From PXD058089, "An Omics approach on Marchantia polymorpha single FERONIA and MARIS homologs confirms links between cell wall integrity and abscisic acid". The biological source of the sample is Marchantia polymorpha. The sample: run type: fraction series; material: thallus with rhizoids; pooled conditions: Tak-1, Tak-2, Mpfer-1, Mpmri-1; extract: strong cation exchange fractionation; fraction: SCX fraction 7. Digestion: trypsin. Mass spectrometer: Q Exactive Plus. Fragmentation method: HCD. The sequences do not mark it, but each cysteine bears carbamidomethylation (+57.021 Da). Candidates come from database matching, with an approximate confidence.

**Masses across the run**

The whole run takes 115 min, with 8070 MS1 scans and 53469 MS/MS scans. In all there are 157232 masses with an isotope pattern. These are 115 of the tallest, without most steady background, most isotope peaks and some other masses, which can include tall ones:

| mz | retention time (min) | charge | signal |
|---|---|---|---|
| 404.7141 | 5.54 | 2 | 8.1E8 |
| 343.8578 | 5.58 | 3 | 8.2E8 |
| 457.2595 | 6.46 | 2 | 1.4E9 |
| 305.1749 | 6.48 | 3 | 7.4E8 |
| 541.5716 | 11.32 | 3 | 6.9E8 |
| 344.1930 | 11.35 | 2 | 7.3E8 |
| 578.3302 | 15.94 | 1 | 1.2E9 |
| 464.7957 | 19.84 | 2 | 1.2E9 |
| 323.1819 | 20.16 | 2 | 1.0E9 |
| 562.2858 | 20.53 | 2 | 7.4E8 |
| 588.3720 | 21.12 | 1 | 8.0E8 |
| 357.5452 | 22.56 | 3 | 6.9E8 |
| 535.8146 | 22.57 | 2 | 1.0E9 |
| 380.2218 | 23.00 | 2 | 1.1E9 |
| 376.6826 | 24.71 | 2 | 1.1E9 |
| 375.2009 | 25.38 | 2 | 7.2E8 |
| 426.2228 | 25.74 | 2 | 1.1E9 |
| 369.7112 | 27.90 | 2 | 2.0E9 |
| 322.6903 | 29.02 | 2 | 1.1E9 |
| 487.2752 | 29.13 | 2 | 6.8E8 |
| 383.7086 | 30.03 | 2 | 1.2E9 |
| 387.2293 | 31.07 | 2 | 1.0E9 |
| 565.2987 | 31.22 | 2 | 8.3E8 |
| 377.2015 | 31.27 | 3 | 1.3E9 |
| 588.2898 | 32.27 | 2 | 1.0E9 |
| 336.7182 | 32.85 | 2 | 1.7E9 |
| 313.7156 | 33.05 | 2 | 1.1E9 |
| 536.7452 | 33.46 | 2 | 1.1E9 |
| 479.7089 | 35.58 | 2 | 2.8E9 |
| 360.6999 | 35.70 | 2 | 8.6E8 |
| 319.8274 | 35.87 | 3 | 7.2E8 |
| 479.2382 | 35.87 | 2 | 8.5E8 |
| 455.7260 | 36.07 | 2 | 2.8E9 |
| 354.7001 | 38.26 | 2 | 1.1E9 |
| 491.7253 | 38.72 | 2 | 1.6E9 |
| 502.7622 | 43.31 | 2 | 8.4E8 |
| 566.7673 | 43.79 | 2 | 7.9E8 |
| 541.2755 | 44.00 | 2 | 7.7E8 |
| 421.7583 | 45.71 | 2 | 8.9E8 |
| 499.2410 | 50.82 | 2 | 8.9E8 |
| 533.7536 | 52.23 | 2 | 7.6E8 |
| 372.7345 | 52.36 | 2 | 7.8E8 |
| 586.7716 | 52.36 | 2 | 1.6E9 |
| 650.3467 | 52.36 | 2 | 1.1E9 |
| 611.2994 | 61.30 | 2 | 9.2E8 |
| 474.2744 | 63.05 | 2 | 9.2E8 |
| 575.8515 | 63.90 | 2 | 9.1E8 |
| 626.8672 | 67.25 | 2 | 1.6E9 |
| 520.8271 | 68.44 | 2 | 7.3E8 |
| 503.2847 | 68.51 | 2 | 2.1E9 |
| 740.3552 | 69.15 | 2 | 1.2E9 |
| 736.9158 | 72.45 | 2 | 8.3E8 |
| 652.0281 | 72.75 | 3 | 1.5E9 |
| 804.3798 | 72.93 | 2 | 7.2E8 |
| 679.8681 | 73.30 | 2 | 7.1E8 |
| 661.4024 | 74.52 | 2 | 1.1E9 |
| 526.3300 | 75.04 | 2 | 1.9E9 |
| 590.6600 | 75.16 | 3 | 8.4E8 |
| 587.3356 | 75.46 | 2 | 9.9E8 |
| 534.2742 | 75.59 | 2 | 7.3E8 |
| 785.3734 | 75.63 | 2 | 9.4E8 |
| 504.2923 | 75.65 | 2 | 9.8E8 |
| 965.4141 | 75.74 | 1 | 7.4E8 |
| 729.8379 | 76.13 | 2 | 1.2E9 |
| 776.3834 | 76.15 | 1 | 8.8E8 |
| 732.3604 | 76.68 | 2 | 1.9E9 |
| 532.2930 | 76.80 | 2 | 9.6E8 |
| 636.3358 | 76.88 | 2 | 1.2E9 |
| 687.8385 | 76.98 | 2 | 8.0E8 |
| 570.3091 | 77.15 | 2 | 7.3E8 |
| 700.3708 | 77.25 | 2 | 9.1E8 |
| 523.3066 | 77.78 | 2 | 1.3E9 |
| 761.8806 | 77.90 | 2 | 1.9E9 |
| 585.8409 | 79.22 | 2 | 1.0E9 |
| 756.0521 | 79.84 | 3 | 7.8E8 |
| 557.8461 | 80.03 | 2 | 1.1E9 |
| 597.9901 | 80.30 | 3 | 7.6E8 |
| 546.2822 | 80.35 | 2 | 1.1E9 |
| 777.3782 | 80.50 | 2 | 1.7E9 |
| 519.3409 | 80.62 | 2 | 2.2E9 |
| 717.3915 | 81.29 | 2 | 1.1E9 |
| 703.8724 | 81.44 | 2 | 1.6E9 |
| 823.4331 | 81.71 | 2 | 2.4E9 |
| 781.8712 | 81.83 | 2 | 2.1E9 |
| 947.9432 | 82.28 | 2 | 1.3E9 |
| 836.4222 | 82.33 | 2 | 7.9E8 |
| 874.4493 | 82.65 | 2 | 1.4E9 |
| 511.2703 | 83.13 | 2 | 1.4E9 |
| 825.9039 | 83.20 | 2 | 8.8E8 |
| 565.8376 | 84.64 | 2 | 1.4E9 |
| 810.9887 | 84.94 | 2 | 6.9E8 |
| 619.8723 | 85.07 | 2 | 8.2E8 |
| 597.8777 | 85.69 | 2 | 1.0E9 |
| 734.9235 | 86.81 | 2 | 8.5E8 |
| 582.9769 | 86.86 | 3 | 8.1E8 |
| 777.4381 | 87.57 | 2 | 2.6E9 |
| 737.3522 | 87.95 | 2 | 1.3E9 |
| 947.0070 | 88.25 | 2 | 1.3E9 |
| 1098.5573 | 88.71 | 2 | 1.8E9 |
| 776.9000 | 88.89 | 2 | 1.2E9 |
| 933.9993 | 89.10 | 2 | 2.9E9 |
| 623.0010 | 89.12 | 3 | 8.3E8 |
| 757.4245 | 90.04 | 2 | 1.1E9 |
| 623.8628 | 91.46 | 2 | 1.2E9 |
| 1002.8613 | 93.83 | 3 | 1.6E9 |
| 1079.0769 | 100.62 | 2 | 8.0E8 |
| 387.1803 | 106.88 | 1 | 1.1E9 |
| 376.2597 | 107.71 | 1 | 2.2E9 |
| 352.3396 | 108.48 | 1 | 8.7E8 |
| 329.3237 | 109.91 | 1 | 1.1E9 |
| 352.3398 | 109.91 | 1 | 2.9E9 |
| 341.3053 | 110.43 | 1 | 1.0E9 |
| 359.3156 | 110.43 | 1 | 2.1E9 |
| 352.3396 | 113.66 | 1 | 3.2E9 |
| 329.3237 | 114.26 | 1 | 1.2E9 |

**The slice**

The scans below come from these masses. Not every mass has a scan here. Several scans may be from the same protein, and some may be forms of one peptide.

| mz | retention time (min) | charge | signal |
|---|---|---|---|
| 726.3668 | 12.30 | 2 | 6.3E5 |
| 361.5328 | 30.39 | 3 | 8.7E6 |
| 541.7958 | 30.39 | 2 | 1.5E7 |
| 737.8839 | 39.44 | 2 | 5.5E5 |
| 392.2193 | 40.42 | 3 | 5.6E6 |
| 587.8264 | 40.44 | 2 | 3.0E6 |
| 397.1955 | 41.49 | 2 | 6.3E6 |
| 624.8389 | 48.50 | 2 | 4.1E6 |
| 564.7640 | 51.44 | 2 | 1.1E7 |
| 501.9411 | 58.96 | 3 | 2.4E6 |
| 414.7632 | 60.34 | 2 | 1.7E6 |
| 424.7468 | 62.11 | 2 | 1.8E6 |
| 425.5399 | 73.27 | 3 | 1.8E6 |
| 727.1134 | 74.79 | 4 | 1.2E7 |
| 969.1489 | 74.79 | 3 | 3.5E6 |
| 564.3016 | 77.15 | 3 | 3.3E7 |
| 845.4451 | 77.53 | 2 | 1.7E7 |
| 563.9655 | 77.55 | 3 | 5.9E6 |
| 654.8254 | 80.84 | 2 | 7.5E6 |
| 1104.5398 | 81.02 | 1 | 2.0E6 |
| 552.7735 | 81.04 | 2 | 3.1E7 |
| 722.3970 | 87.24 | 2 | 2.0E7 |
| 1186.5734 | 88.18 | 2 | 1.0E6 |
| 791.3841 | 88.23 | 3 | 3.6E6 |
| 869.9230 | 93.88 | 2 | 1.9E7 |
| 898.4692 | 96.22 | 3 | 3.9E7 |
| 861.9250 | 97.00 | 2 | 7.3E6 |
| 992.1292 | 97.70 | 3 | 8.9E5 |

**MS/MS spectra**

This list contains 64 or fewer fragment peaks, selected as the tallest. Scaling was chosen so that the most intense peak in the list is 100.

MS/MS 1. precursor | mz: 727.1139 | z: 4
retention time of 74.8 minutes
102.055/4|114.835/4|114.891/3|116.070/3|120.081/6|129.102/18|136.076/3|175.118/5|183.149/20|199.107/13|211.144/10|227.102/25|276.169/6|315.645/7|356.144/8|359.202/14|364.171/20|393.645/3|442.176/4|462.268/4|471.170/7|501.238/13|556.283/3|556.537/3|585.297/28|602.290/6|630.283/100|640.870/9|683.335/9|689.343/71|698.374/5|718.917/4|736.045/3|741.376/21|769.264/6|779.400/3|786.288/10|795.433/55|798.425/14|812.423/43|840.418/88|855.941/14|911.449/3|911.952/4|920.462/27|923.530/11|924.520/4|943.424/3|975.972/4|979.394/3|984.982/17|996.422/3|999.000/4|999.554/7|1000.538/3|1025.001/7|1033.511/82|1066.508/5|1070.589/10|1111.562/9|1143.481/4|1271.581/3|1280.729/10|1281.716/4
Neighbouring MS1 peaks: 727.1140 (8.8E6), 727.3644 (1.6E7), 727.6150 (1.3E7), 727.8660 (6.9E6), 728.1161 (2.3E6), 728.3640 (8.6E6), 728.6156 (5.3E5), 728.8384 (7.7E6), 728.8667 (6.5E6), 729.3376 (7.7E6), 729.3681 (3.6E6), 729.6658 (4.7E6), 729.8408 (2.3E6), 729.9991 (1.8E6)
Best candidate: RASGEEPLPEEDSNNPLFKPIPEPSR (near certain, 99%)
Source protein: Eukaryotic translation initiation factor 3 subunit H (AXG93_2520s1220, A0A176W616)
Ions assigned: imm(E) (102.055) | imm(F) (120.081) | y1 (175.118) | internal-PL-CO (183.149) | internal-EP-CO (199.107) | internal-PL (211.144) | internal-EP (227.102) | internal-FK (276.169) | b6²⁺ (315.645) | internal-EEP (356.144) | y3 (359.202) | b7²⁺ (364.171) | y8²⁺ (462.268) | internal-PEED (471.170) | b5 (501.238) | y5 (585.297) | a6 (602.290) | b6 (630.283) | y11²⁺ (640.870) | y18³⁺ (689.343) | y6 (698.374) | y7 (795.433) | y14²⁺ (798.425) | a8 (812.423) | b8 (840.418) | y15²⁺ (855.941) | y16-H2O²⁺ (911.449) | y16-NH3²⁺ (911.952) | y16²⁺ (920.462) | y8 (923.530) | y17-H2O²⁺ (975.972) | y17²⁺ (984.982) | y18-NH3²⁺ (1025.001) | y18²⁺ (1033.511) | b10 (1066.508) | y9 (1070.589) | y11 (1280.729)

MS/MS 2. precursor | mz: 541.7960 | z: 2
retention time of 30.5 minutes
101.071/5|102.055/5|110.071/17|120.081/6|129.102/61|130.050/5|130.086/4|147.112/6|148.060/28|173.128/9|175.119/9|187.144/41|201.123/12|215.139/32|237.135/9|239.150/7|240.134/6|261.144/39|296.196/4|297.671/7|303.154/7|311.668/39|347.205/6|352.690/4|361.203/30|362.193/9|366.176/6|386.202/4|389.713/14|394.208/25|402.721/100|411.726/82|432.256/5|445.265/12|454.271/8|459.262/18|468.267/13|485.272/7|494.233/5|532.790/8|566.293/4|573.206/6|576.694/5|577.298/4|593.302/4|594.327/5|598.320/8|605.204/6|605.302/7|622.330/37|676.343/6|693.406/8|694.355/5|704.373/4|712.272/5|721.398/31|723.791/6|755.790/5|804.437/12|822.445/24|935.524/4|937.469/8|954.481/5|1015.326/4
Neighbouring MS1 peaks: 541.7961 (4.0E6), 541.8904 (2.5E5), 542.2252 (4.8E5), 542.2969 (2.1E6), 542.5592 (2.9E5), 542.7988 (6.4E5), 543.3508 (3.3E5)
Best candidate: KQEVHVTIE (near certain, 99%)
Source protein: Heme-binding protein 2 (AXG93_2931s1350, A0A176VX92)
Ions assigned: imm(Q) (101.071) | imm(E) (102.055) | imm(H) (110.071) | y1-H2O (130.050) | y1 (148.060) | internal-VT-CO (173.128) | internal-TI-CO (187.144) | internal-VT (201.123) | internal-TI (215.139) | internal-VH (237.135) | b2-H2O (239.150) | b2-NH3 (240.134) | y2 (261.144) | b5-NH3²⁺ (303.154) | b5²⁺ (311.668) | b6-NH3²⁺ (352.690) | b6²⁺ (361.203) | y3 (362.193) | internal-EVH (366.176) | b3 (386.202) | b7-H2O²⁺ (402.721) | b7²⁺ (411.726) | b8-H2O²⁺ (459.262) | b8²⁺ (468.267) | b4 (485.272) | internal-QEVH (494.233) | parent-H2O²⁺ (532.790) | y5 (598.320) | b5-NH3 (605.302) | b5 (622.330) | a6 (693.406) | b6-NH3 (704.373) | b6 (721.398) | b7-H2O (804.437) | b7 (822.445) | b8 (935.524) | y8-NH3 (937.469) | y8 (954.481)

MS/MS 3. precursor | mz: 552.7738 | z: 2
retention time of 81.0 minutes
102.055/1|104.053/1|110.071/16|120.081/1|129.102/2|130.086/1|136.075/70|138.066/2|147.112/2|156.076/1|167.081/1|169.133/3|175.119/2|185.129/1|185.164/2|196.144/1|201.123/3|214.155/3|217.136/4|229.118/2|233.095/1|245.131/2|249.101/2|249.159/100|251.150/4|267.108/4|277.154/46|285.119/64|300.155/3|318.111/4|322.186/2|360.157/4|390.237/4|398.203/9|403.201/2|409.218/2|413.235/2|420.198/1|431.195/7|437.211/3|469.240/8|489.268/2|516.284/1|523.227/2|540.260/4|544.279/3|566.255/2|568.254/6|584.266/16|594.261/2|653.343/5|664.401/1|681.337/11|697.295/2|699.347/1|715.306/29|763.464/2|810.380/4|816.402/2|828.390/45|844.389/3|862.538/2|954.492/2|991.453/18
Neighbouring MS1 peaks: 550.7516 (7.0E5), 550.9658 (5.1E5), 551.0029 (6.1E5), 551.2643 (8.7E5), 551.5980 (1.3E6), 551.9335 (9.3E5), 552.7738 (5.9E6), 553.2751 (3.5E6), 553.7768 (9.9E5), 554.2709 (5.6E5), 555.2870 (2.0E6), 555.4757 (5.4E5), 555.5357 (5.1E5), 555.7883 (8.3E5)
Best candidate: IYLMDALHE (near certain, 99%)
Source protein: Eukaryotic translation initiation factor 3 subunit H (AXG93_2520s1220, A0A176W616)
Ions assigned: imm(E) (102.055) | imm(M) (104.053) | imm(H) (110.071) | imm(Y) (136.075) | internal-AL (185.129) | internal-LM-CO (217.136) | internal-LM (245.131) | a2 (249.159) | internal-LH (251.150) | y2-H2O (267.108) | b2 (277.154) | y2 (285.119) | internal-DAL (300.155) | internal-MDA (318.111) | internal-ALH (322.186) | internal-LMD (360.157) | b3 (390.237) | y3 (398.203) | internal-LMDA (431.195) | internal-DALH (437.211) | y4 (469.240) | y5-H2O (566.255) | y5 (584.266) | y6-H2O (697.295) | y6 (715.306) | y7-H2O (810.380) | y7 (828.390) | y8 (991.453)

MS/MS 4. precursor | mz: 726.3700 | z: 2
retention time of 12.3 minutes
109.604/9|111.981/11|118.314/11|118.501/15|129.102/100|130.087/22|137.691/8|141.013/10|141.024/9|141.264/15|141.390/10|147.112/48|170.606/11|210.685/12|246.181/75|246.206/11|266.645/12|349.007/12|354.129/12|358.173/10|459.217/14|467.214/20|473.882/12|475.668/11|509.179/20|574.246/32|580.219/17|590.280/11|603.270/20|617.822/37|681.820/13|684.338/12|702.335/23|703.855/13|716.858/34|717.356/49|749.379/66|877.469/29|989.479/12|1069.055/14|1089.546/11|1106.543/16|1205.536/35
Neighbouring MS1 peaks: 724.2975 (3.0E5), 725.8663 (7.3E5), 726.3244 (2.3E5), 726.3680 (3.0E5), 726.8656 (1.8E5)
Best candidate: TDKNDKPYQDVK at M+1 (very likely, 90%)
Source protein: peptidylprolyl isomerase (AXG93_2210s1150, A0A176VY03)
Ions assigned: y1-H2O (129.102) | y1-NH3 (130.087) | y1 (147.112) | y2 (246.181) | internal-DKN (358.173) | b4 (459.217) | b5 (574.246) | b10²⁺ (603.270) | y10²⁺ (617.822) | b6 (702.335) | parent-H2O²⁺ (716.858) | parent-H2O²⁺ M+1 (717.356) | y6 (749.379) | y7 (877.469) | y9 (1106.543) | b10 (1205.536)

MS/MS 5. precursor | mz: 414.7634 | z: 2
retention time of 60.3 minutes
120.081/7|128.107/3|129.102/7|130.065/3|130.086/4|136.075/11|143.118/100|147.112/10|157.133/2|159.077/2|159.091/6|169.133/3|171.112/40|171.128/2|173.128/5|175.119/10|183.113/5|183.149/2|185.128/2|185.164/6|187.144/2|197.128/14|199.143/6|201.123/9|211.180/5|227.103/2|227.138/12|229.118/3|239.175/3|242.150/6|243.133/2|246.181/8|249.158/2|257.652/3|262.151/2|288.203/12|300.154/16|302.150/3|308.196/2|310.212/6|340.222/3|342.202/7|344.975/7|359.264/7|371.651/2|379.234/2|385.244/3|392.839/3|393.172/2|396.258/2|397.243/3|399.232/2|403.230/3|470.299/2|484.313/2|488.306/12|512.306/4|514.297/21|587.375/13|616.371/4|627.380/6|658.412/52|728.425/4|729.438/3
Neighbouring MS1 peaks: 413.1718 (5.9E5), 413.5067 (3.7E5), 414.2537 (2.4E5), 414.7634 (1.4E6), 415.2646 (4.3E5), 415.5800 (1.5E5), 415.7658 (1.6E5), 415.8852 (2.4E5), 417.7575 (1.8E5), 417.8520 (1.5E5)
Best candidate: GLAVELVK (near certain, 99%)
Source protein: Cytochrome c oxidase assembly factor 5 (Mp_6g02660, A0AAF6BMU9)
Ions assigned: y1-H2O (129.102) | y1-NH3 (130.086) | a2 (143.118) | y1 (147.112) | internal-LA-CO (157.133) | b2 (171.112) | internal-LA (185.128) | internal-VE-CO (201.123) | internal-VE (229.118) | b3 (242.150) | internal-EL (243.133) | y2 (246.181) | internal-AVE (300.154) | internal-VEL (342.202) | y3 (359.264) | y4-H2O (470.299) | y4 (488.306) | y5 (587.375) | y6 (658.412)

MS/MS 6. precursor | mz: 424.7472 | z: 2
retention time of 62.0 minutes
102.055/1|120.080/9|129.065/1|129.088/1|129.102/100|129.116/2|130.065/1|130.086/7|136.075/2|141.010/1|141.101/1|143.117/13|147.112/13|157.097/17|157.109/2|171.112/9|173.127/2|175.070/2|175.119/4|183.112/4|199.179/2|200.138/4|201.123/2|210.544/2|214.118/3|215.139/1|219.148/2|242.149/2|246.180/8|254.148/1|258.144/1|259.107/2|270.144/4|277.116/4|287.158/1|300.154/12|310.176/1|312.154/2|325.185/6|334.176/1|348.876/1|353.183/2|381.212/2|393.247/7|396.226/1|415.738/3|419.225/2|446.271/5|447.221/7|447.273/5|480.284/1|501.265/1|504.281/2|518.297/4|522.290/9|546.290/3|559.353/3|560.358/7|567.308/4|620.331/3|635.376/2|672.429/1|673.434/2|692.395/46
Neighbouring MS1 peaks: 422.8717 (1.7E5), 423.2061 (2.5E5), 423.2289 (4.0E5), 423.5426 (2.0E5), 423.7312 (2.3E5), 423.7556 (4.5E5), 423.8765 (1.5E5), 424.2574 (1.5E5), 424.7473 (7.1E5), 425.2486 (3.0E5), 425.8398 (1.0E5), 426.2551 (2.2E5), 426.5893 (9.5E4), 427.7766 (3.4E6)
Best candidate: GVGIEFVK (near certain, 99%)
Source protein: peptidylprolyl isomerase (AXG93_2210s1150, A0A176VY03)
Ions assigned: imm(E) (102.055) | imm(F) (120.080) | a2 (129.102) | y1-NH3 (130.086) | internal-GI-CO (143.117) | y1 (147.112) | b2 (157.097) | internal-GI (171.112) | b3 (214.118) | y2 (246.180) | internal-EF-H2O (259.107) | internal-EF (277.116) | internal-GIE (300.154) | y3 (393.247) | parent-H2O²⁺ (415.738) | internal-GIEF (447.221) | y4-H2O (504.281) | y4 (522.290) | y5 (635.376) | y6 (692.395)

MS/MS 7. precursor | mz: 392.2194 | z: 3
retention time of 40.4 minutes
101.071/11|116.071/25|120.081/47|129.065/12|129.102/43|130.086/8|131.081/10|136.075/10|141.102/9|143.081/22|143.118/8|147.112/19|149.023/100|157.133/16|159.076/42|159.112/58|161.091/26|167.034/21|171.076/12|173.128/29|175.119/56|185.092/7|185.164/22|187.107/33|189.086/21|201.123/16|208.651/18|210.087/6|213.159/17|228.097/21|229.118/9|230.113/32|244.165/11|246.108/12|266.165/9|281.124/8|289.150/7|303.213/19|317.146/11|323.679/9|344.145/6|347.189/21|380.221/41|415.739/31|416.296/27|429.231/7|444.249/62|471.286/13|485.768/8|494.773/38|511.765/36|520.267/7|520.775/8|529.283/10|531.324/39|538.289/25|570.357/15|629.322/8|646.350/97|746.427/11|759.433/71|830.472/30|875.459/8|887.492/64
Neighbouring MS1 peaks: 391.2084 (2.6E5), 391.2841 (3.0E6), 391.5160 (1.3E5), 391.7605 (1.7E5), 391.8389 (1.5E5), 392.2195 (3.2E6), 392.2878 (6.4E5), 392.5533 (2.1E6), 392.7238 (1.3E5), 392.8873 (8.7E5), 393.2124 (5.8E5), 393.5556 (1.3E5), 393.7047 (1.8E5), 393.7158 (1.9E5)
Best candidate: VSTGALDDIKR (near certain, 99%)
Source protein: AAA+ ATPase domain-containing protein (AXG93_1515s1050, A0A176WPP7)
Ions assigned: internal-GA-CO (101.071) | internal-GA (129.065) | internal-TG-CO (131.081) | internal-TG (159.076) | a2 (159.112) | internal-ST-CO (161.091) | internal-ST-H2O (171.076) | y1 (175.119) | b2 (187.107) | internal-ST (189.086) | internal-LD-CO (201.123) | y3²⁺ (208.651) | internal-STG-H2O (228.097) | internal-LD (229.118) | internal-TGA (230.113) | internal-STG (246.108) | y4²⁺ (266.165) | y2 (303.213) | internal-STGA (317.146) | y5²⁺ (323.679) | internal-LDD (344.145) | y6²⁺ (380.221) | y7²⁺ (415.739) | y3 (416.296) | y8²⁺ (444.249) | y9-H2O²⁺ (485.768) | y9²⁺ (494.773) | y10-H2O²⁺ (529.283) | y4 (531.324) | y10²⁺ (538.289) | y5-NH3 (629.322) | y5 (646.350) | y6 (759.433) | y7 (830.472) | y8 (887.492)

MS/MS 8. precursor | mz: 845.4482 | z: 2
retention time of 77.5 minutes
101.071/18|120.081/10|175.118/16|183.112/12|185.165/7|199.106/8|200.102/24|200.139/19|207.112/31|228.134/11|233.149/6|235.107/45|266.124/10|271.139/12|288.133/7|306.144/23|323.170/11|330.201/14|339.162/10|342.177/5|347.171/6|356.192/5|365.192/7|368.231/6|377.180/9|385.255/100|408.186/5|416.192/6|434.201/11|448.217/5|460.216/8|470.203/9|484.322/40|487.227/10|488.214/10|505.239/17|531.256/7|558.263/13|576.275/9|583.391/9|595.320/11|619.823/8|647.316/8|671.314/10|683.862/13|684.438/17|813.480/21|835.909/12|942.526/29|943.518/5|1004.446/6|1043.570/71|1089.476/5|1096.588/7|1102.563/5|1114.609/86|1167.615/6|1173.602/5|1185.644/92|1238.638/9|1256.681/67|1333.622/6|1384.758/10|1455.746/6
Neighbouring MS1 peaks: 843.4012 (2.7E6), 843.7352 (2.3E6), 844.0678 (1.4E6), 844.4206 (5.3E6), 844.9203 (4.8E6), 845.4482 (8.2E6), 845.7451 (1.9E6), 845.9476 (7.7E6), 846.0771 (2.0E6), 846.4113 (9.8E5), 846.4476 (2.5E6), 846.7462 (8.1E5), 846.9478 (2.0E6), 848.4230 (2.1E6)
Best candidate: SFAQAAATEETVVPLR (near certain, 99%)
Source protein: Eukaryotic translation initiation factor 3 subunit H (AXG93_2520s1220, A0A176W616)
Ions assigned: imm(Q) (101.071) | imm(F) (120.081) | y1 (175.118) | internal-AQ (200.102) | a2 (207.112) | b2 (235.107) | internal-AQA (271.139) | b3-H2O (288.133) | b3 (306.144) | internal-AQAA (342.177) | internal-FAQ (347.171) | y3-NH3 (368.231) | y3 (385.255) | b4-H2O (416.192) | b4 (434.201) | y4 (484.322) | b5-H2O (487.227) | b5-NH3 (488.214) | b5 (505.239) | b6-H2O (558.263) | b6 (576.275) | y5 (583.391) | b7 (647.316) | y13-H2O²⁺ (683.862) | y6 (684.438) | y7 (813.480) | y8 (942.526) | y9 (1043.570) | b11-H2O (1089.476) | y10-H2O (1096.588) | y10 (1114.609) | y11 (1185.644) | y12 (1256.681)

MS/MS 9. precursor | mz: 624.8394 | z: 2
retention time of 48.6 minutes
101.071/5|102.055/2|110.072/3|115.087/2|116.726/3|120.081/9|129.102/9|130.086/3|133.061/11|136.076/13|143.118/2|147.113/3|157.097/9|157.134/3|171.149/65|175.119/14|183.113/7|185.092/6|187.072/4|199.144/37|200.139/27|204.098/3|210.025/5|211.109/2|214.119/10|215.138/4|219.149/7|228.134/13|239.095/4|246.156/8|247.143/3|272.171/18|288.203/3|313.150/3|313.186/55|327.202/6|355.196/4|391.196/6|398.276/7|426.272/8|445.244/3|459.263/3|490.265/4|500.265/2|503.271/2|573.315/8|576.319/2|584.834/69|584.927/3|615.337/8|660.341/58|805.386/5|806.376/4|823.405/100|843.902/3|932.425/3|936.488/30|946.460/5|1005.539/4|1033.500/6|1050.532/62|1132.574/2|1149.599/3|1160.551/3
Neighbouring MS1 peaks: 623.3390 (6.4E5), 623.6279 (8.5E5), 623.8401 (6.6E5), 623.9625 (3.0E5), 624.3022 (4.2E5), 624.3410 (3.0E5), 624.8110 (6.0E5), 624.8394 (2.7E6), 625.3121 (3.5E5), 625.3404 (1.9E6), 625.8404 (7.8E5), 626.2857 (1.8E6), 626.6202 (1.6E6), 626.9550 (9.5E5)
Best candidate: VVNLYSNNVAR (near certain, 99%)
Source protein: peptidylprolyl isomerase (AXG93_2210s1150, A0A176VY03)
Ions assigned: imm(Y) (136.076) | a2 (171.149) | y1 (175.119) | b2 (199.144) | internal-NL-CO (200.139) | internal-VN (214.119) | internal-NL (228.134) | y2 (246.156) | b3 (313.186) | internal-VNL (327.202) | internal-NLY (391.196) | a4 (398.276) | b4 (426.272) | y4 (459.263) | internal-VNLY (490.265) | y5 (573.315) | y6 (660.341) | y7-H2O (805.386) | y7-NH3 (806.376) | y7 (823.405) | y8 (936.488) | y9-NH3 (1033.500) | y9 (1050.532) | y10-NH3 (1132.574) | y10 (1149.599)

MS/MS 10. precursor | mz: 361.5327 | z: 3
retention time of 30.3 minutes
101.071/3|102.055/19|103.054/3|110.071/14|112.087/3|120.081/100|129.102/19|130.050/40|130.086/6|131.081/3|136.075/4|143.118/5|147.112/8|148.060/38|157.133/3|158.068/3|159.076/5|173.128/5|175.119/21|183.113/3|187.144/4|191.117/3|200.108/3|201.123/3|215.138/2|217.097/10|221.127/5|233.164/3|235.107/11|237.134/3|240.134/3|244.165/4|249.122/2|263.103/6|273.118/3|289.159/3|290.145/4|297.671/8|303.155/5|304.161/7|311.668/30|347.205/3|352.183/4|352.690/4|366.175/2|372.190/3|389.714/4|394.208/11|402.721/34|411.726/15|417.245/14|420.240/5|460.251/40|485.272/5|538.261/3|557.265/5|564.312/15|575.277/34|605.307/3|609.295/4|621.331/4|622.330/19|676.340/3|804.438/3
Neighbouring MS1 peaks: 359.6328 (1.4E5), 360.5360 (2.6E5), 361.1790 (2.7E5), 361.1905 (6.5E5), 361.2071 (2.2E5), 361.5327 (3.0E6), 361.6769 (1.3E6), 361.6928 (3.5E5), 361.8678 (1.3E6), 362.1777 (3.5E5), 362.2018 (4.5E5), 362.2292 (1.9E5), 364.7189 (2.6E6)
The same neutral mass as scan 2, in a different charge state and at about the same time. Shared peaks include that scan's b4, b5, b5²⁺, b7²⁺ and y1.
Best candidate: KQEVHVTIE (near certain, 98%)
Source protein: Heme-binding protein 2 (AXG93_2931s1350, A0A176VX92)
Ions assigned: imm(Q) (101.071) | imm(E) (102.055) | imm(H) (110.071) | b2-H2O²⁺ (120.081) | y1-H2O (130.050) | y1 (148.060) | internal-VT-CO (173.128) | internal-VT-H2O (183.113) | internal-TI-CO (187.144) | internal-VT (201.123) | internal-TI (215.138) | internal-VH (237.134) | b2-NH3 (240.134) | b5-NH3²⁺ (303.155) | b5²⁺ (311.668) | b6-NH3²⁺ (352.690) | internal-EVH (366.175) | b7-H2O²⁺ (402.721) | b7²⁺ (411.726) | b4 (485.272) | b5-NH3 (605.307) | b5 (622.330) | b7-H2O (804.438)

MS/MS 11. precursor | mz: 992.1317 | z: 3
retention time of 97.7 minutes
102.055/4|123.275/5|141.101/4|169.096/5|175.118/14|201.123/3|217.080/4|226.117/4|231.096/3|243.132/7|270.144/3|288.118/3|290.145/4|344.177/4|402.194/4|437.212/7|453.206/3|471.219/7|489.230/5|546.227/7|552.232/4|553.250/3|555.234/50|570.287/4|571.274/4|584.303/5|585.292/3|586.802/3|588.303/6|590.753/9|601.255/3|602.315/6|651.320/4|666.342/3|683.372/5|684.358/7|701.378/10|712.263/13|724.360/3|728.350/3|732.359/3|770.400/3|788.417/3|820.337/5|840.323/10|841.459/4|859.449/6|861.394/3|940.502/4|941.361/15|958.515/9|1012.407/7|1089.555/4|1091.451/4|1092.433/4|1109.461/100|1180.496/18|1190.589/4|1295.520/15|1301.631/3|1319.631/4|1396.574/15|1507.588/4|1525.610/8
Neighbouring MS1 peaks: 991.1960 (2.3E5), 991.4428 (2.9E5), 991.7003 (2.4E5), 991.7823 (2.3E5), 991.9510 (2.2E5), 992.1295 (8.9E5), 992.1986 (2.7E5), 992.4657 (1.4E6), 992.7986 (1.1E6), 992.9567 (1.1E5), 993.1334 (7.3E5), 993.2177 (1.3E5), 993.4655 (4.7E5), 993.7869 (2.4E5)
Best candidate: ISNSSLVSAVM[Oxidation]TELETDAPATQCDFDR at M+1 (very likely, 90%)
Source protein: Eukaryotic translation initiation factor 3 subunit H (AXG93_2520s1220, A0A176W616)
Ions assigned: imm(E) (102.055) | internal-AP-CO (141.101) | internal-AP (169.096) | y1 (175.118) | b2 (201.123) | internal-TD (217.080) | internal-TE (231.096) | internal-EL (243.132) | internal-PAT (270.144) | internal-TDA (288.118) | y2 (290.145) | internal-TEL (344.177) | b4 (402.194) | y3 (437.212) | b5-H2O (471.219) | b5 (489.230) | y9-H2O²⁺ (546.227) | y4 (552.232) | y9²⁺ (555.234) | b6-H2O (584.303) | b6-NH3 (585.292) | y10²⁺ (590.753) | b6 (602.315) | b7-H2O (683.372) | b7-NH3 (684.358) | b7 (701.378) | y5 (712.263) | b8-H2O (770.400) | b8 (788.417) | y6 (840.323) | b9 (859.449) | b10-H2O (940.502) | y7 (941.361) | b10 (958.515) | y8 (1012.407) | y9-H2O (1091.451) | y9-NH3 (1092.433) | y9 (1109.461) | y10 (1180.496) | y11 (1295.520) | y12 (1396.574) | y13-H2O (1507.588) | y13 (1525.610)

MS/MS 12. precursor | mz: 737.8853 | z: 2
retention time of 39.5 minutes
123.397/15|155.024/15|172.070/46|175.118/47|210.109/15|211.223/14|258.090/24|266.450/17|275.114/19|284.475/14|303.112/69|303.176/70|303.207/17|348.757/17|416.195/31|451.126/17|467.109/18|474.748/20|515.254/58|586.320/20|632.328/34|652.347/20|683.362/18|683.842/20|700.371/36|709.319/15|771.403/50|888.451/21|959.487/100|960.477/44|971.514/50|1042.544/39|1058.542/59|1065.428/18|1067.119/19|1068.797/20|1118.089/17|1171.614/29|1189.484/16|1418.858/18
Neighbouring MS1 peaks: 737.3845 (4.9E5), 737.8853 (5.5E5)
Best candidate: SSGSLASLAGKPDQR at M+1 (near certain, 99%)
Source protein: Katanin p80 WD40 repeat-containing subunit B1 homolog (AXG93_2834s1130, A0A176WHS6)
Ions assigned: y1 (175.118) | y2 (303.176) | y4 (515.254) | y6 (700.371) | y7 (771.403) | y9 (971.514) | y10 (1042.544)

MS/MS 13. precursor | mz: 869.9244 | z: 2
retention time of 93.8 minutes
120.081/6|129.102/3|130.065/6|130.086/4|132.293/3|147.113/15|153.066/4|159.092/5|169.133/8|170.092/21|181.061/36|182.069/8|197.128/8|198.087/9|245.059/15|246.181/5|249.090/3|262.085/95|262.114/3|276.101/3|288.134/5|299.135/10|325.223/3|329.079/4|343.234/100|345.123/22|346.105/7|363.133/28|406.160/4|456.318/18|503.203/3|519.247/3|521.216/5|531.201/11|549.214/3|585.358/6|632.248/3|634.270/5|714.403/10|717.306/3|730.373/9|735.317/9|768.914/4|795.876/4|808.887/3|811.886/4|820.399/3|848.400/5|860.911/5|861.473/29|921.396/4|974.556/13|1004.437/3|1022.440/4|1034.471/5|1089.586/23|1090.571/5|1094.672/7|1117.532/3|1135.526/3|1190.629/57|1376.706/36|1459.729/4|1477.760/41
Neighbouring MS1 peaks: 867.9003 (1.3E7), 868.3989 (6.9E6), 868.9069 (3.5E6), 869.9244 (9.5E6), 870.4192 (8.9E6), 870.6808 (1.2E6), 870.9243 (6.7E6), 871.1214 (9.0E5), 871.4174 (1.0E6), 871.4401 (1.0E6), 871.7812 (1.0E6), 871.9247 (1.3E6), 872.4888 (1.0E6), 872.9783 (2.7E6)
Best candidate: NM[Oxidation]TWTDIFEEIPVK (near certain, 99%)
Source protein: Eukaryotic translation initiation factor 3 subunit H (AXG93_2520s1220, A0A176W616)
Ions assigned: imm(F) (120.081) | y1-H2O (129.102) | y1-NH3 (130.086) | y1 (147.113) | imm(W) (159.092) | internal-PV-CO (169.133) | internal-PV (197.128) | b2-CH4SO (198.087) | b2-NH3 (245.059) | y2 (246.181) | internal-M[Oxidation]T (249.090) | b2 (262.085) | internal-TW (288.134) | b3-CH4SO (299.135) | y3-H2O (325.223) | y3 (343.234) | b3-H2O (345.123) | b3-NH3 (346.105) | b3 (363.133) | internal-FEE (406.160) | y4 (456.318) | internal-IFEE (519.247) | a4 (521.216) | b4-H2O (531.201) | b4 (549.214) | y5 (585.358) | b5-H2O (632.248) | y6 (714.403) | y12-H2O²⁺ (730.373) | parent-H2O²⁺ (860.911) | y7 (861.473) | y8 (974.556) | y9 (1089.586) | y10 (1190.629) | y11 (1376.706) | y12 (1477.760)

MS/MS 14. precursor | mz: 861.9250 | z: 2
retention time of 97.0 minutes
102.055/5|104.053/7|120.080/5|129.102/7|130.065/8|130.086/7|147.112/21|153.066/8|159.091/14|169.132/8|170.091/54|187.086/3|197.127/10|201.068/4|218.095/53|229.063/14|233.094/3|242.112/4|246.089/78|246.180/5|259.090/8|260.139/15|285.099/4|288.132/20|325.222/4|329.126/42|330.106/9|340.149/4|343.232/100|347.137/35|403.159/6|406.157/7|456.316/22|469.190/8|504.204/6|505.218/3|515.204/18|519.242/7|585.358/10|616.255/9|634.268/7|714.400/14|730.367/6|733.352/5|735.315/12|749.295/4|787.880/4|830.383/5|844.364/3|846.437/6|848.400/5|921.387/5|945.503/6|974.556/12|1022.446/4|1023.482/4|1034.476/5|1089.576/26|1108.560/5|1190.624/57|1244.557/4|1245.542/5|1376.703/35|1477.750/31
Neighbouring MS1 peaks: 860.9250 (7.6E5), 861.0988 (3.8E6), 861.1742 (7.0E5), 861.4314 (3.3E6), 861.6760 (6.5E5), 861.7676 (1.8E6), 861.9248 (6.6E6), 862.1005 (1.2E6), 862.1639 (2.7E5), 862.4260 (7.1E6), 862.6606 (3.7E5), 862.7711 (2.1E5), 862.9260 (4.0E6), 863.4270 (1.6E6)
Compared with scan 13, this peptide measures about 16.00 Da lighter. Recurring here: that scan's y4, y5, y6, y8, y9, y10, y11 and y12. Moved by the same mass: scan 13's b2 to 246.089, b3 to 347.137.
Best candidate: NMTWTDIFEEIPVK (near certain, 99%)
Source protein: Eukaryotic translation initiation factor 3 subunit H (AXG93_2520s1220, A0A176W616)
Ions assigned: imm(E) (102.055) | imm(M) (104.053) | imm(F) (120.080) | y1-H2O (129.102) | y1-NH3 (130.086) | y1 (147.112) | imm(W) (159.091) | internal-PV-CO (169.132) | internal-PV (197.127) | a2 (218.095) | b2-NH3 (229.063) | internal-MT (233.094) | b2 (246.089) | y2 (246.180) | internal-EE (259.090) | internal-TW-CO (260.139) | internal-TW (288.132) | y3-H2O (325.222) | b3-H2O (329.126) | b3-NH3 (330.106) | y3 (343.232) | b3 (347.137) | internal-WTD (403.159) | internal-FEE (406.157) | y4 (456.316) | internal-TWTD (504.204) | b4-H2O (515.204) | internal-IFEE (519.242) | y5 (585.358) | b5-H2O (616.255) | b5 (634.268) | y6 (714.400) | y12-H2O²⁺ (730.367) | b6 (749.295) | b7-H2O (844.364) | y8 (974.556) | y9 (1089.576) | y10 (1190.624) | y11 (1376.703) | y12 (1477.750)

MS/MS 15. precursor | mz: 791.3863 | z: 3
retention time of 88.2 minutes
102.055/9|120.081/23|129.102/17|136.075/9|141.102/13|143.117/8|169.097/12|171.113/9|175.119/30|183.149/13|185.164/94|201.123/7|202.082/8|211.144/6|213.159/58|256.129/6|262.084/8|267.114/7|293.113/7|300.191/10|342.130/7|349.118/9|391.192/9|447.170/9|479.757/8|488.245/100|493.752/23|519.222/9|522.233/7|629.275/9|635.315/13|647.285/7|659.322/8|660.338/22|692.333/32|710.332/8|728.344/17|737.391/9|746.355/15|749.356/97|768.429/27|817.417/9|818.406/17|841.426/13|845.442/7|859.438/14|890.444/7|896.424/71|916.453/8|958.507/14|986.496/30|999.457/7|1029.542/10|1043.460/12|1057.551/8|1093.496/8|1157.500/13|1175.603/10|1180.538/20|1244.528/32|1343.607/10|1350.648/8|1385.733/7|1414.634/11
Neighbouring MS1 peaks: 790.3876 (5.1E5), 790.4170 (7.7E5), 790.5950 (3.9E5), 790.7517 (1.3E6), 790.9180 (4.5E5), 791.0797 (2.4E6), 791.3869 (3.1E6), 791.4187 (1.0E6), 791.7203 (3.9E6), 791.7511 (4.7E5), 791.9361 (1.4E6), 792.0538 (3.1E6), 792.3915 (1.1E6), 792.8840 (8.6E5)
Best candidate: IVSTEESLVAVSNM[Oxidation]FGGFPSER (near certain, 99%)
Source protein: Heme-binding protein 2 (AXG93_2931s1350, A0A176VX92)
Ions assigned: imm(E) (102.055) | imm(F) (120.081) | internal-VA-CO (143.117) | internal-VA (171.113) | y1 (175.119) | a2 (185.164) | internal-SL (201.123) | internal-SN (202.082) | b2 (213.159) | internal-NM[Oxidation] (262.084) | b3 (300.191) | internal-SNM[Oxidation] (349.118) | y3 (391.192) | internal-STEE (447.170) | y4 (488.245) | y9²⁺ (522.233) | y5 (635.315) | b6 (659.322) | y6 (692.333) | b7-H2O (728.344) | b7 (746.355) | y7 (749.356) | b8-H2O (841.426) | b8 (859.438) | y8 (896.424) | b9 (958.507) | b10 (1029.542) | y9 (1043.460) | y10 (1157.500) | y11-CH4SO (1180.538) | y11 (1244.528) | y12 (1343.607) | y13-CH4SO (1350.648) | y13 (1414.634)

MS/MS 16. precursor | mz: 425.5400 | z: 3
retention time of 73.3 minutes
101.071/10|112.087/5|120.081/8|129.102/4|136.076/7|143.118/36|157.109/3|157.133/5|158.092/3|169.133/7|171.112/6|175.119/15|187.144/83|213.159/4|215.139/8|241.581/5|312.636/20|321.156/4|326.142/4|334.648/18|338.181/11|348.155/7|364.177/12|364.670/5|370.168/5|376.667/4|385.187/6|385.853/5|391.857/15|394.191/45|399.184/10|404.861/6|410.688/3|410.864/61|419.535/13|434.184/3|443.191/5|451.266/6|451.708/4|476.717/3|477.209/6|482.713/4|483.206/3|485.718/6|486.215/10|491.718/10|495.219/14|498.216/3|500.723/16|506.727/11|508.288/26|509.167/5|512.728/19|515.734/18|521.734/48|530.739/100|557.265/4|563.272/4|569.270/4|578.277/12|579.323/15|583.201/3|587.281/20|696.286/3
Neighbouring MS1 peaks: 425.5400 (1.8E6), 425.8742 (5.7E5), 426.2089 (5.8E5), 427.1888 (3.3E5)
Best candidate: LTDAFM[Oxidation]ELYR (very likely, 90%)
Source protein: Eukaryotic translation initiation factor 3 subunit H (AXG93_2520s1220, A0A176W616)
Ions assigned: imm(R-NH3) (112.087) | imm(F) (120.081) | imm(Y) (136.076) | y1-H2O (157.109) | y1-NH3 (158.092) | y1 (175.119) | a2 (187.144) | b2 (215.139) | y2-NH3 (321.156) | y2 (338.181) | y5²⁺ (364.177) | parent-H2O³⁺ (419.535) | y3 (451.266) | y8-H2O²⁺ (521.734) | y8²⁺ (530.739)

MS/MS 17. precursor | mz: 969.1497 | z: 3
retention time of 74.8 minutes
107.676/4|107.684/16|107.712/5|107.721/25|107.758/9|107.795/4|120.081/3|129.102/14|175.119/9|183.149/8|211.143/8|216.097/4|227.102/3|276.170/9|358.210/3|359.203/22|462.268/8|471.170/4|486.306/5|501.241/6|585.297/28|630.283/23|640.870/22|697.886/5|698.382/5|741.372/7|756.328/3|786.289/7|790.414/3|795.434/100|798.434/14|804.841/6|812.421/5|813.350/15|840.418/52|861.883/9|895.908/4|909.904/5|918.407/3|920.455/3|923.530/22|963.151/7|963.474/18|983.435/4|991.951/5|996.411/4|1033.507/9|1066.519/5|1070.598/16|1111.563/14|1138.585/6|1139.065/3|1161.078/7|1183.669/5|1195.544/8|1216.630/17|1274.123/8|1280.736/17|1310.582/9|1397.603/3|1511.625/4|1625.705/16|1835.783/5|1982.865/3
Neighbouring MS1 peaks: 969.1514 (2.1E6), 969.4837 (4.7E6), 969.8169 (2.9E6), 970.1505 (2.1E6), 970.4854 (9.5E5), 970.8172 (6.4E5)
The same neutral mass as scan 1, at another charge and at about the same time. Recurring here: scan 1's y8, y8²⁺, y9, y11, y11²⁺, y14²⁺, y16²⁺ and y18²⁺.
Best candidate: RASGEEPLPEEDSNNPLFKPIPEPSR (near certain, 99%)
Source protein: Eukaryotic translation initiation factor 3 subunit H (AXG93_2520s1220, A0A176W616)
Ions assigned: imm(F) (120.081) | y1 (175.119) | internal-PL-CO (183.149) | internal-PL (211.143) | internal-ASG (216.097) | internal-EP (227.102) | internal-FK (276.170) | internal-PLF (358.210) | y3 (359.203) | y8²⁺ (462.268) | internal-PEED (471.170) | internal-PLFK (486.306) | b5 (501.241) | y5 (585.297) | b6 (630.283) | y11²⁺ (640.870) | y12²⁺ (697.886) | y6 (698.382) | b14²⁺ (756.328) | y7 (795.434) | y14²⁺ (798.434) | b15-NH3²⁺ (804.841) | a8 (812.421) | b15²⁺ (813.350) | b8 (840.418) | b16²⁺ (861.883) | b17-NH3²⁺ (909.904) | b17²⁺ (918.407) | y16²⁺ (920.455) | y8 (923.530) | parent-H2O³⁺ (963.151) | parent-NH3³⁺ (963.474) | b18-NH3²⁺ (983.435) | b18²⁺ (991.951) | y18²⁺ (1033.507) | b10 (1066.519) | y9 (1070.598) | y20²⁺ (1138.585) | b21²⁺ (1161.078) | y10 (1183.669) | b11 (1195.544) | b23²⁺ (1274.123) | y11 (1280.736) | b12 (1310.582) | b13 (1397.603) | b15 (1625.705)

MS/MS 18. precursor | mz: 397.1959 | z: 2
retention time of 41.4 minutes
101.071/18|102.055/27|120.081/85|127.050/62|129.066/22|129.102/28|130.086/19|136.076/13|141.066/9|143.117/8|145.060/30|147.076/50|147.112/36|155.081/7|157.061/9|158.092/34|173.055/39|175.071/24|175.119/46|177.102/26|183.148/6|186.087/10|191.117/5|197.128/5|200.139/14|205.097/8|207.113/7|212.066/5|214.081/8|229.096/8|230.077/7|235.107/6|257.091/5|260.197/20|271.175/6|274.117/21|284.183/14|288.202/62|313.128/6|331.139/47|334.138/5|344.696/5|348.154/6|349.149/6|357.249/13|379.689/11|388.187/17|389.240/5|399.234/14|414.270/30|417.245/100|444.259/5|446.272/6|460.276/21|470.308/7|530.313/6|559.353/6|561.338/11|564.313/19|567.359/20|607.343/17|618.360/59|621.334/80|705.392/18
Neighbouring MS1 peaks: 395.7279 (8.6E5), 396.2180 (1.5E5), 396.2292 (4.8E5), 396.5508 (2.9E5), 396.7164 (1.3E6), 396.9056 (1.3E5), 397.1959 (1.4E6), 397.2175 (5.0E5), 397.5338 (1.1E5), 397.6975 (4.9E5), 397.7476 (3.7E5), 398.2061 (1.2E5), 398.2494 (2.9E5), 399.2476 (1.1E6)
Best candidate: GDGFELR (near certain, 99%)
Source protein: Heme-binding protein 2 (AXG93_2931s1350, A0A176VX92)
Ions assigned: imm(E) (102.055) | imm(F) (120.081) | a2 (145.060) | y1-NH3 (158.092) | b2 (173.055) | y1 (175.119) | internal-GF-CO (177.102) | internal-GF (205.097) | b3-H2O (212.066) | b3 (230.077) | y2-NH3 (271.175) | y2 (288.202) | internal-GFE (334.138) | parent-H2O²⁺ (388.187) | y3-H2O (399.234) | y3 (417.245) | y4 (564.313) | y5 (621.334)

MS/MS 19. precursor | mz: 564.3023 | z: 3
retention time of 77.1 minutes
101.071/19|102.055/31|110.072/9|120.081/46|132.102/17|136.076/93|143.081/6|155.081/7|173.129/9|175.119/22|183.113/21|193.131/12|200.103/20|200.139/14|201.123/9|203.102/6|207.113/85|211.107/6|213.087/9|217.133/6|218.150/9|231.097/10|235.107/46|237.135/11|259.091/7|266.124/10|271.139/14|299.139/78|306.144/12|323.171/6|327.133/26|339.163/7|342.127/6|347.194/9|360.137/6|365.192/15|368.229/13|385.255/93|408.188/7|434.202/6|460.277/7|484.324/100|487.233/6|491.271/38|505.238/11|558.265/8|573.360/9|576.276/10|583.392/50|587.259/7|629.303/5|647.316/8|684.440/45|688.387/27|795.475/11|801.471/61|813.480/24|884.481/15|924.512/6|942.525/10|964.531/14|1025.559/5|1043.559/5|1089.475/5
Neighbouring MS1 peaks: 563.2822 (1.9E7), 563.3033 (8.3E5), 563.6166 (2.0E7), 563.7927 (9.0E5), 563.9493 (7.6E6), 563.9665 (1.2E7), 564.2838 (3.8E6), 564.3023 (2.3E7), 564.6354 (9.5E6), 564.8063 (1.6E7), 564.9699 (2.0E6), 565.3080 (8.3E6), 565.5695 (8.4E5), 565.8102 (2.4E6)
Best candidate: SFAQAAATEETVVPLR at M+1 (near certain, 99%)
Source protein: Eukaryotic translation initiation factor 3 subunit H (AXG93_2520s1220, A0A176W616)
Ions assigned: imm(Q) (101.071) | imm(E) (102.055) | imm(F) (120.081) | internal-AA (143.081) | internal-TV-CO (173.129) | y1 (175.119) | internal-TV-H2O (183.113) | y3²⁺ (193.131) | internal-AQ (200.103) | internal-TV (201.123) | internal-TE-CO (203.102) | a2 (207.113) | internal-TE-H2O (213.087) | internal-TE (231.097) | b2 (235.107) | internal-EE (259.091) | internal-AQA (271.139) | b3 (306.144) | internal-TEE-H2O (342.127) | internal-TEE (360.137) | y3-NH3 (368.229) | y3 (385.255) | b4 (434.202) | y4 (484.324) | b5-H2O (487.233) | b5 (505.238) | b6-H2O (558.265) | b6 (576.276) | y5 (583.392) | b7-H2O (629.303) | b7 (647.316) | y6 (684.440) | y7-H2O (795.475) | y7 (813.480) | y8-H2O (924.512) | y8 (942.525) | y9-H2O (1025.559) | b11-H2O (1089.475)

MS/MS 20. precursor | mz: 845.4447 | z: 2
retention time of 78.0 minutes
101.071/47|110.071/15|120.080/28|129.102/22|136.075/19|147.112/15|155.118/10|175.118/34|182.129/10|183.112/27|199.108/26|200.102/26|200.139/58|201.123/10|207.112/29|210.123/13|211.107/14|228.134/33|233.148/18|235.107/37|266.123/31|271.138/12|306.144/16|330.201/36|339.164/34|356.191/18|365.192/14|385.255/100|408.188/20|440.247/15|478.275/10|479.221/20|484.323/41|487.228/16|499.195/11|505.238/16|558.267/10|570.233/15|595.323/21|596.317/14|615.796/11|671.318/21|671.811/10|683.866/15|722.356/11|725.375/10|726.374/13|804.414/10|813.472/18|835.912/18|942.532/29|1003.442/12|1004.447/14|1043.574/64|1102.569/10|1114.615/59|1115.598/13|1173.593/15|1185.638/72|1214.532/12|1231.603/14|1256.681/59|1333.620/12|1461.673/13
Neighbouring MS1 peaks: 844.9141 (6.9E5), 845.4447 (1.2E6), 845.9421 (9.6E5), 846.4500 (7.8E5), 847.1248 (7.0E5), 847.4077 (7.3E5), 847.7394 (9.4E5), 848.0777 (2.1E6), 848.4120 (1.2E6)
The same precursor as scan 8. Recurring here: that scan's y3, y4, y7, y8, y9, y10, y11 and y12.
Best candidate: SFAQAAATEETVVPLR (near certain, 99%)
Source protein: Eukaryotic translation initiation factor 3 subunit H (AXG93_2520s1220, A0A176W616)
Ions assigned: imm(Q) (101.071) | imm(F) (120.080) | y1 (175.118) | internal-TV-H2O (183.112) | internal-AQ (200.102) | internal-TV (201.123) | a2 (207.112) | b2 (235.107) | internal-AQA (271.138) | b3 (306.144) | y3 (385.255) | y4 (484.323) | b5-H2O (487.228) | b5 (505.238) | b6-H2O (558.267) | y13-H2O²⁺ (683.866) | y7 (813.472) | y8 (942.532) | y9 (1043.574) | y10 (1114.615) | y11 (1185.638) | y12 (1256.681)

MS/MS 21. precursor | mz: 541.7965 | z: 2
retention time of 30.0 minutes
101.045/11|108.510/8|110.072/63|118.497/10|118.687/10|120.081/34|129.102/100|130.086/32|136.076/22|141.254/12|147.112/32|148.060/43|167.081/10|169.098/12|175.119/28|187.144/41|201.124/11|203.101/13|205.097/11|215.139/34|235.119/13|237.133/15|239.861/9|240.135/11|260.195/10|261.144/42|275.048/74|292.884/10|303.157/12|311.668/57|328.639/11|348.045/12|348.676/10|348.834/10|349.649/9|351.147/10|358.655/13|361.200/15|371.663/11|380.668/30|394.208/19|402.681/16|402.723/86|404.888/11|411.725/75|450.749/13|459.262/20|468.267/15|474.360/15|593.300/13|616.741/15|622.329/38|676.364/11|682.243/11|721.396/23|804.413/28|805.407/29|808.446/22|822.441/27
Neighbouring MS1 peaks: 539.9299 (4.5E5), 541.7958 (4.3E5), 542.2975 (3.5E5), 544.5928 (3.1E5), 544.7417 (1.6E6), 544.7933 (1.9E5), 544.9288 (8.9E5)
Same precursor as scan 2. Recurring here: that scan's b5²⁺, b6, b6²⁺, b7, b7²⁺, b8²⁺, y1 and y2.
Best candidate: KQEVHVTIE (very likely, 90%)
Source protein: Heme-binding protein 2 (AXG93_2931s1350, A0A176VX92)
Ions assigned: imm(H) (110.072) | y1 (148.060) | b2-NH3 (240.135) | y2 (261.144) | b5-NH3²⁺ (303.157) | b5²⁺ (311.668) | b6²⁺ (361.200) | b7-H2O²⁺ (402.723) | b7²⁺ (411.725) | b8-H2O²⁺ (459.262) | b8²⁺ (468.267) | b5 (622.329) | b6 (721.396) | b7-NH3 (805.407) | b7 (822.441)

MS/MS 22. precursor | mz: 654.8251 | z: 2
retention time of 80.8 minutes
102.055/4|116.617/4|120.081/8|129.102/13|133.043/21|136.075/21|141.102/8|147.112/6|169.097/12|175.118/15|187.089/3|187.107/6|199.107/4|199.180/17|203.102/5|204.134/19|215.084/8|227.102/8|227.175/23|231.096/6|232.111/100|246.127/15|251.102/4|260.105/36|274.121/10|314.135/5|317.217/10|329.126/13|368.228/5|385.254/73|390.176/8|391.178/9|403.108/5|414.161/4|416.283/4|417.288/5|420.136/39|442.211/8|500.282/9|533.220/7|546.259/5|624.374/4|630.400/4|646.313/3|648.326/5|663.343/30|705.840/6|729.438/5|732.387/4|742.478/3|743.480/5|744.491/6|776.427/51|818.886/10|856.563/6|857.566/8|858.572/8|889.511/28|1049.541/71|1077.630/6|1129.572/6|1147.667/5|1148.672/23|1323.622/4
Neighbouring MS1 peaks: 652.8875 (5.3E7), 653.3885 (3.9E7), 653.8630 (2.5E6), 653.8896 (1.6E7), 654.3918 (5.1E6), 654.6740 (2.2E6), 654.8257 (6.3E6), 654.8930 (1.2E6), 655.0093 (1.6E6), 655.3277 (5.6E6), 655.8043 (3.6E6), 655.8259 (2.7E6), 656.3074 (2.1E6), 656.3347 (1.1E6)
Best candidate: CVCIIYDPLR (near certain, 99%)
Source protein: Eukaryotic translation initiation factor 3 subunit H (AXG93_2520s1220, A0A176W616)
Ions assigned: a1 (133.043) | imm(Y) (136.075) | y1 (175.118) | internal-II-CO (199.180) | internal-II (227.175) | a2 (232.111) | internal-CI-CO (246.127) | b2 (260.105) | internal-CI (274.121) | y3-NH3 (368.228) | y3 (385.254) | b3 (420.136) | y4 (500.282) | b4 (533.220) | y5 (663.343) | y6 (776.427) | y7 (889.511) | y8 (1049.541)

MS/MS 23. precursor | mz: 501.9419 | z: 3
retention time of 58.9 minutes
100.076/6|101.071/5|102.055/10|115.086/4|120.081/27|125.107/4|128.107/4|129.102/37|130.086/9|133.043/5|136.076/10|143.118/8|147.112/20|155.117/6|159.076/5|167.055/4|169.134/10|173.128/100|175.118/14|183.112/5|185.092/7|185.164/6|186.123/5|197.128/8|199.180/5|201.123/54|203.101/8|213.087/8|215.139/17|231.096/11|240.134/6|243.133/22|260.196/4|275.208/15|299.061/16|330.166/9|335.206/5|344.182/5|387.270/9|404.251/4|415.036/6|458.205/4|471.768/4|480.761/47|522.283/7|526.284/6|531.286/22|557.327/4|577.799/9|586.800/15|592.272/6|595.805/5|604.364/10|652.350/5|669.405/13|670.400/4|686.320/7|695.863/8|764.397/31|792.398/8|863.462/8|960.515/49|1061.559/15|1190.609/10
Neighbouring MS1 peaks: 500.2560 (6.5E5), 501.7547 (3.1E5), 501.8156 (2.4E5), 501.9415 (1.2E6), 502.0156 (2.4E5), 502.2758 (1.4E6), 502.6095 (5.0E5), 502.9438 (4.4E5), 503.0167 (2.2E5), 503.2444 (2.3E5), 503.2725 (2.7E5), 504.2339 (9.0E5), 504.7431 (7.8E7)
Best candidate: LSIETPVCTVEKK (near certain, 99%)
Source protein: Heme-binding protein 2 (AXG93_2931s1350, A0A176VX92)
Ions assigned: imm(E) (102.055) | y1-H2O (129.102) | y1-NH3 (130.086) | imm(C(cam)) (133.043) | y1 (147.112) | internal-PV-CO (169.134) | a2 (173.128) | b2-H2O (183.112) | internal-PV (197.128) | b2 (201.123) | internal-ET-CO (203.101) | internal-ET-H2O (213.087) | internal-IE-CO (215.139) | internal-ET (231.096) | internal-IE (243.133) | y2 (275.208) | internal-SIE (330.166) | internal-IET (344.182) | y3 (404.251) | internal-TPVC (458.205) | y8²⁺ (480.761) | y9-H2O²⁺ (522.283) | b5-H2O (526.284) | y9²⁺ (531.286) | y10-H2O²⁺ (586.800) | y10²⁺ (595.805) | y5 (604.364) | y11²⁺ (652.350) | internal-PVCTVE (686.320) | y12²⁺ (695.863) | y6 (764.397) | y7 (863.462) | y8 (960.515) | y9 (1061.559) | y10 (1190.609)

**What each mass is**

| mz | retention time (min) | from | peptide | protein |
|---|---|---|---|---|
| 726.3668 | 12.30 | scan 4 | TDKNDKPYQDVK at M+1 | peptidylprolyl isomerase (A0A176VY03) |
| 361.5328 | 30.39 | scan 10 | KQEVHVTIE | Heme-binding protein 2 (A0A176VX92) |
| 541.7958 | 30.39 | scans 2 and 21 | KQEVHVTIE | Heme-binding protein 2 (A0A176VX92) |
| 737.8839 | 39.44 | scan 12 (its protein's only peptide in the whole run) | SSGSLASLAGKPDQR at M+1 | Katanin p80 WD40 repeat-containing subunit B1 homolog (A0A176WHS6) (rests on one peptide) |
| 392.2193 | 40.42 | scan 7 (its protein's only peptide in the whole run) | VSTGALDDIKR | AAA+ ATPase domain-containing protein (A0A176WPP7) (rests on one peptide) |
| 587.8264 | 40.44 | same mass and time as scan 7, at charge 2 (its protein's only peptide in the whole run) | VSTGALDDIKR | AAA+ ATPase domain-containing protein (A0A176WPP7) (rests on one peptide) |
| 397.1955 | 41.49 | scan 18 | GDGFELR | Heme-binding protein 2 (A0A176VX92) |
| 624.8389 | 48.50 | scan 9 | VVNLYSNNVAR | peptidylprolyl isomerase (A0A176VY03) |
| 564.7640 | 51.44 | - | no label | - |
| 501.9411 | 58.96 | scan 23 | LSIETPVCTVEKK | Heme-binding protein 2 (A0A176VX92) |
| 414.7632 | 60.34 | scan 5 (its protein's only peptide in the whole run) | GLAVELVK | Cytochrome c oxidase assembly factor 5 (A0AAF6BMU9) (rests on one peptide) |
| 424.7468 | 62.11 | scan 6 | GVGIEFVK | peptidylprolyl isomerase (A0A176VY03) |
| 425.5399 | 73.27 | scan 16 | LTDAFM[Oxidation]ELYR | Eukaryotic translation initiation factor 3 subunit H (A0A176W616) |
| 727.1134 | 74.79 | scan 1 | RASGEEPLPEEDSNNPLFKPIPEPSR | Eukaryotic translation initiation factor 3 subunit H (A0A176W616) |
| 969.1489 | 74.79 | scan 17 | RASGEEPLPEEDSNNPLFKPIPEPSR | Eukaryotic translation initiation factor 3 subunit H (A0A176W616) |
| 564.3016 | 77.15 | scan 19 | SFAQAAATEETVVPLR at M+1 | Eukaryotic translation initiation factor 3 subunit H (A0A176W616) |
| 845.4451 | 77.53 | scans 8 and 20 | SFAQAAATEETVVPLR | Eukaryotic translation initiation factor 3 subunit H (A0A176W616) |
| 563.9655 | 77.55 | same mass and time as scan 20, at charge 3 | SFAQAAATEETVVPLR | Eukaryotic translation initiation factor 3 subunit H (A0A176W616) |
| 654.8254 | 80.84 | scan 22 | CVCIIYDPLR | Eukaryotic translation initiation factor 3 subunit H (A0A176W616) |
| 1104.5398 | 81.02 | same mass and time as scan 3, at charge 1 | IYLMDALHE | Eukaryotic translation initiation factor 3 subunit H (A0A176W616) |
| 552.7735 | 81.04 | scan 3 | IYLMDALHE | Eukaryotic translation initiation factor 3 subunit H (A0A176W616) |
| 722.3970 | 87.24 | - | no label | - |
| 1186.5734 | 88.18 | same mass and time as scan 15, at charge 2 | IVSTEESLVAVSNM[Oxidation]FGGFPSER | Heme-binding protein 2 (A0A176VX92) |
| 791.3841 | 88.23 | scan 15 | IVSTEESLVAVSNM[Oxidation]FGGFPSER | Heme-binding protein 2 (A0A176VX92) |
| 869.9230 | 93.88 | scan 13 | NM[Oxidation]TWTDIFEEIPVK | Eukaryotic translation initiation factor 3 subunit H (A0A176W616) |
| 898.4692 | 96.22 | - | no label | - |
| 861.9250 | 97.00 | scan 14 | NMTWTDIFEEIPVK | Eukaryotic translation initiation factor 3 subunit H (A0A176W616) |
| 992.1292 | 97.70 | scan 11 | ISNSSLVSAVM[Oxidation]TELETDAPATQCDFDR at M+1 | Eukaryotic translation initiation factor 3 subunit H (A0A176W616) |

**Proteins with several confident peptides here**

- Scans 1, 3, 8, 11, 13, 14, 16, 17, 19, 20 and 22: 7 peptides of Eukaryotic translation initiation factor 3 subunit H (AXG93_2520s1220, A0A176W616). These scans cover residues 52-67, 178-187, 200-209, 222-262, 321-346 and 374-382 of its 382 residues.
- Scans 2, 10, 15, 18, 21 and 23: 4 peptides of Heme-binding protein 2 (AXG93_2931s1350, A0A176VX92). These scans cover residues 53-72, 158-179 and 219-227 of its 227 residues.
- Scans 4, 6 and 9: 3 peptides of peptidylprolyl isomerase (AXG93_2210s1150, A0A176VY03). These scans cover residues 76-83, 338-348 and 581-592 of its 601 residues.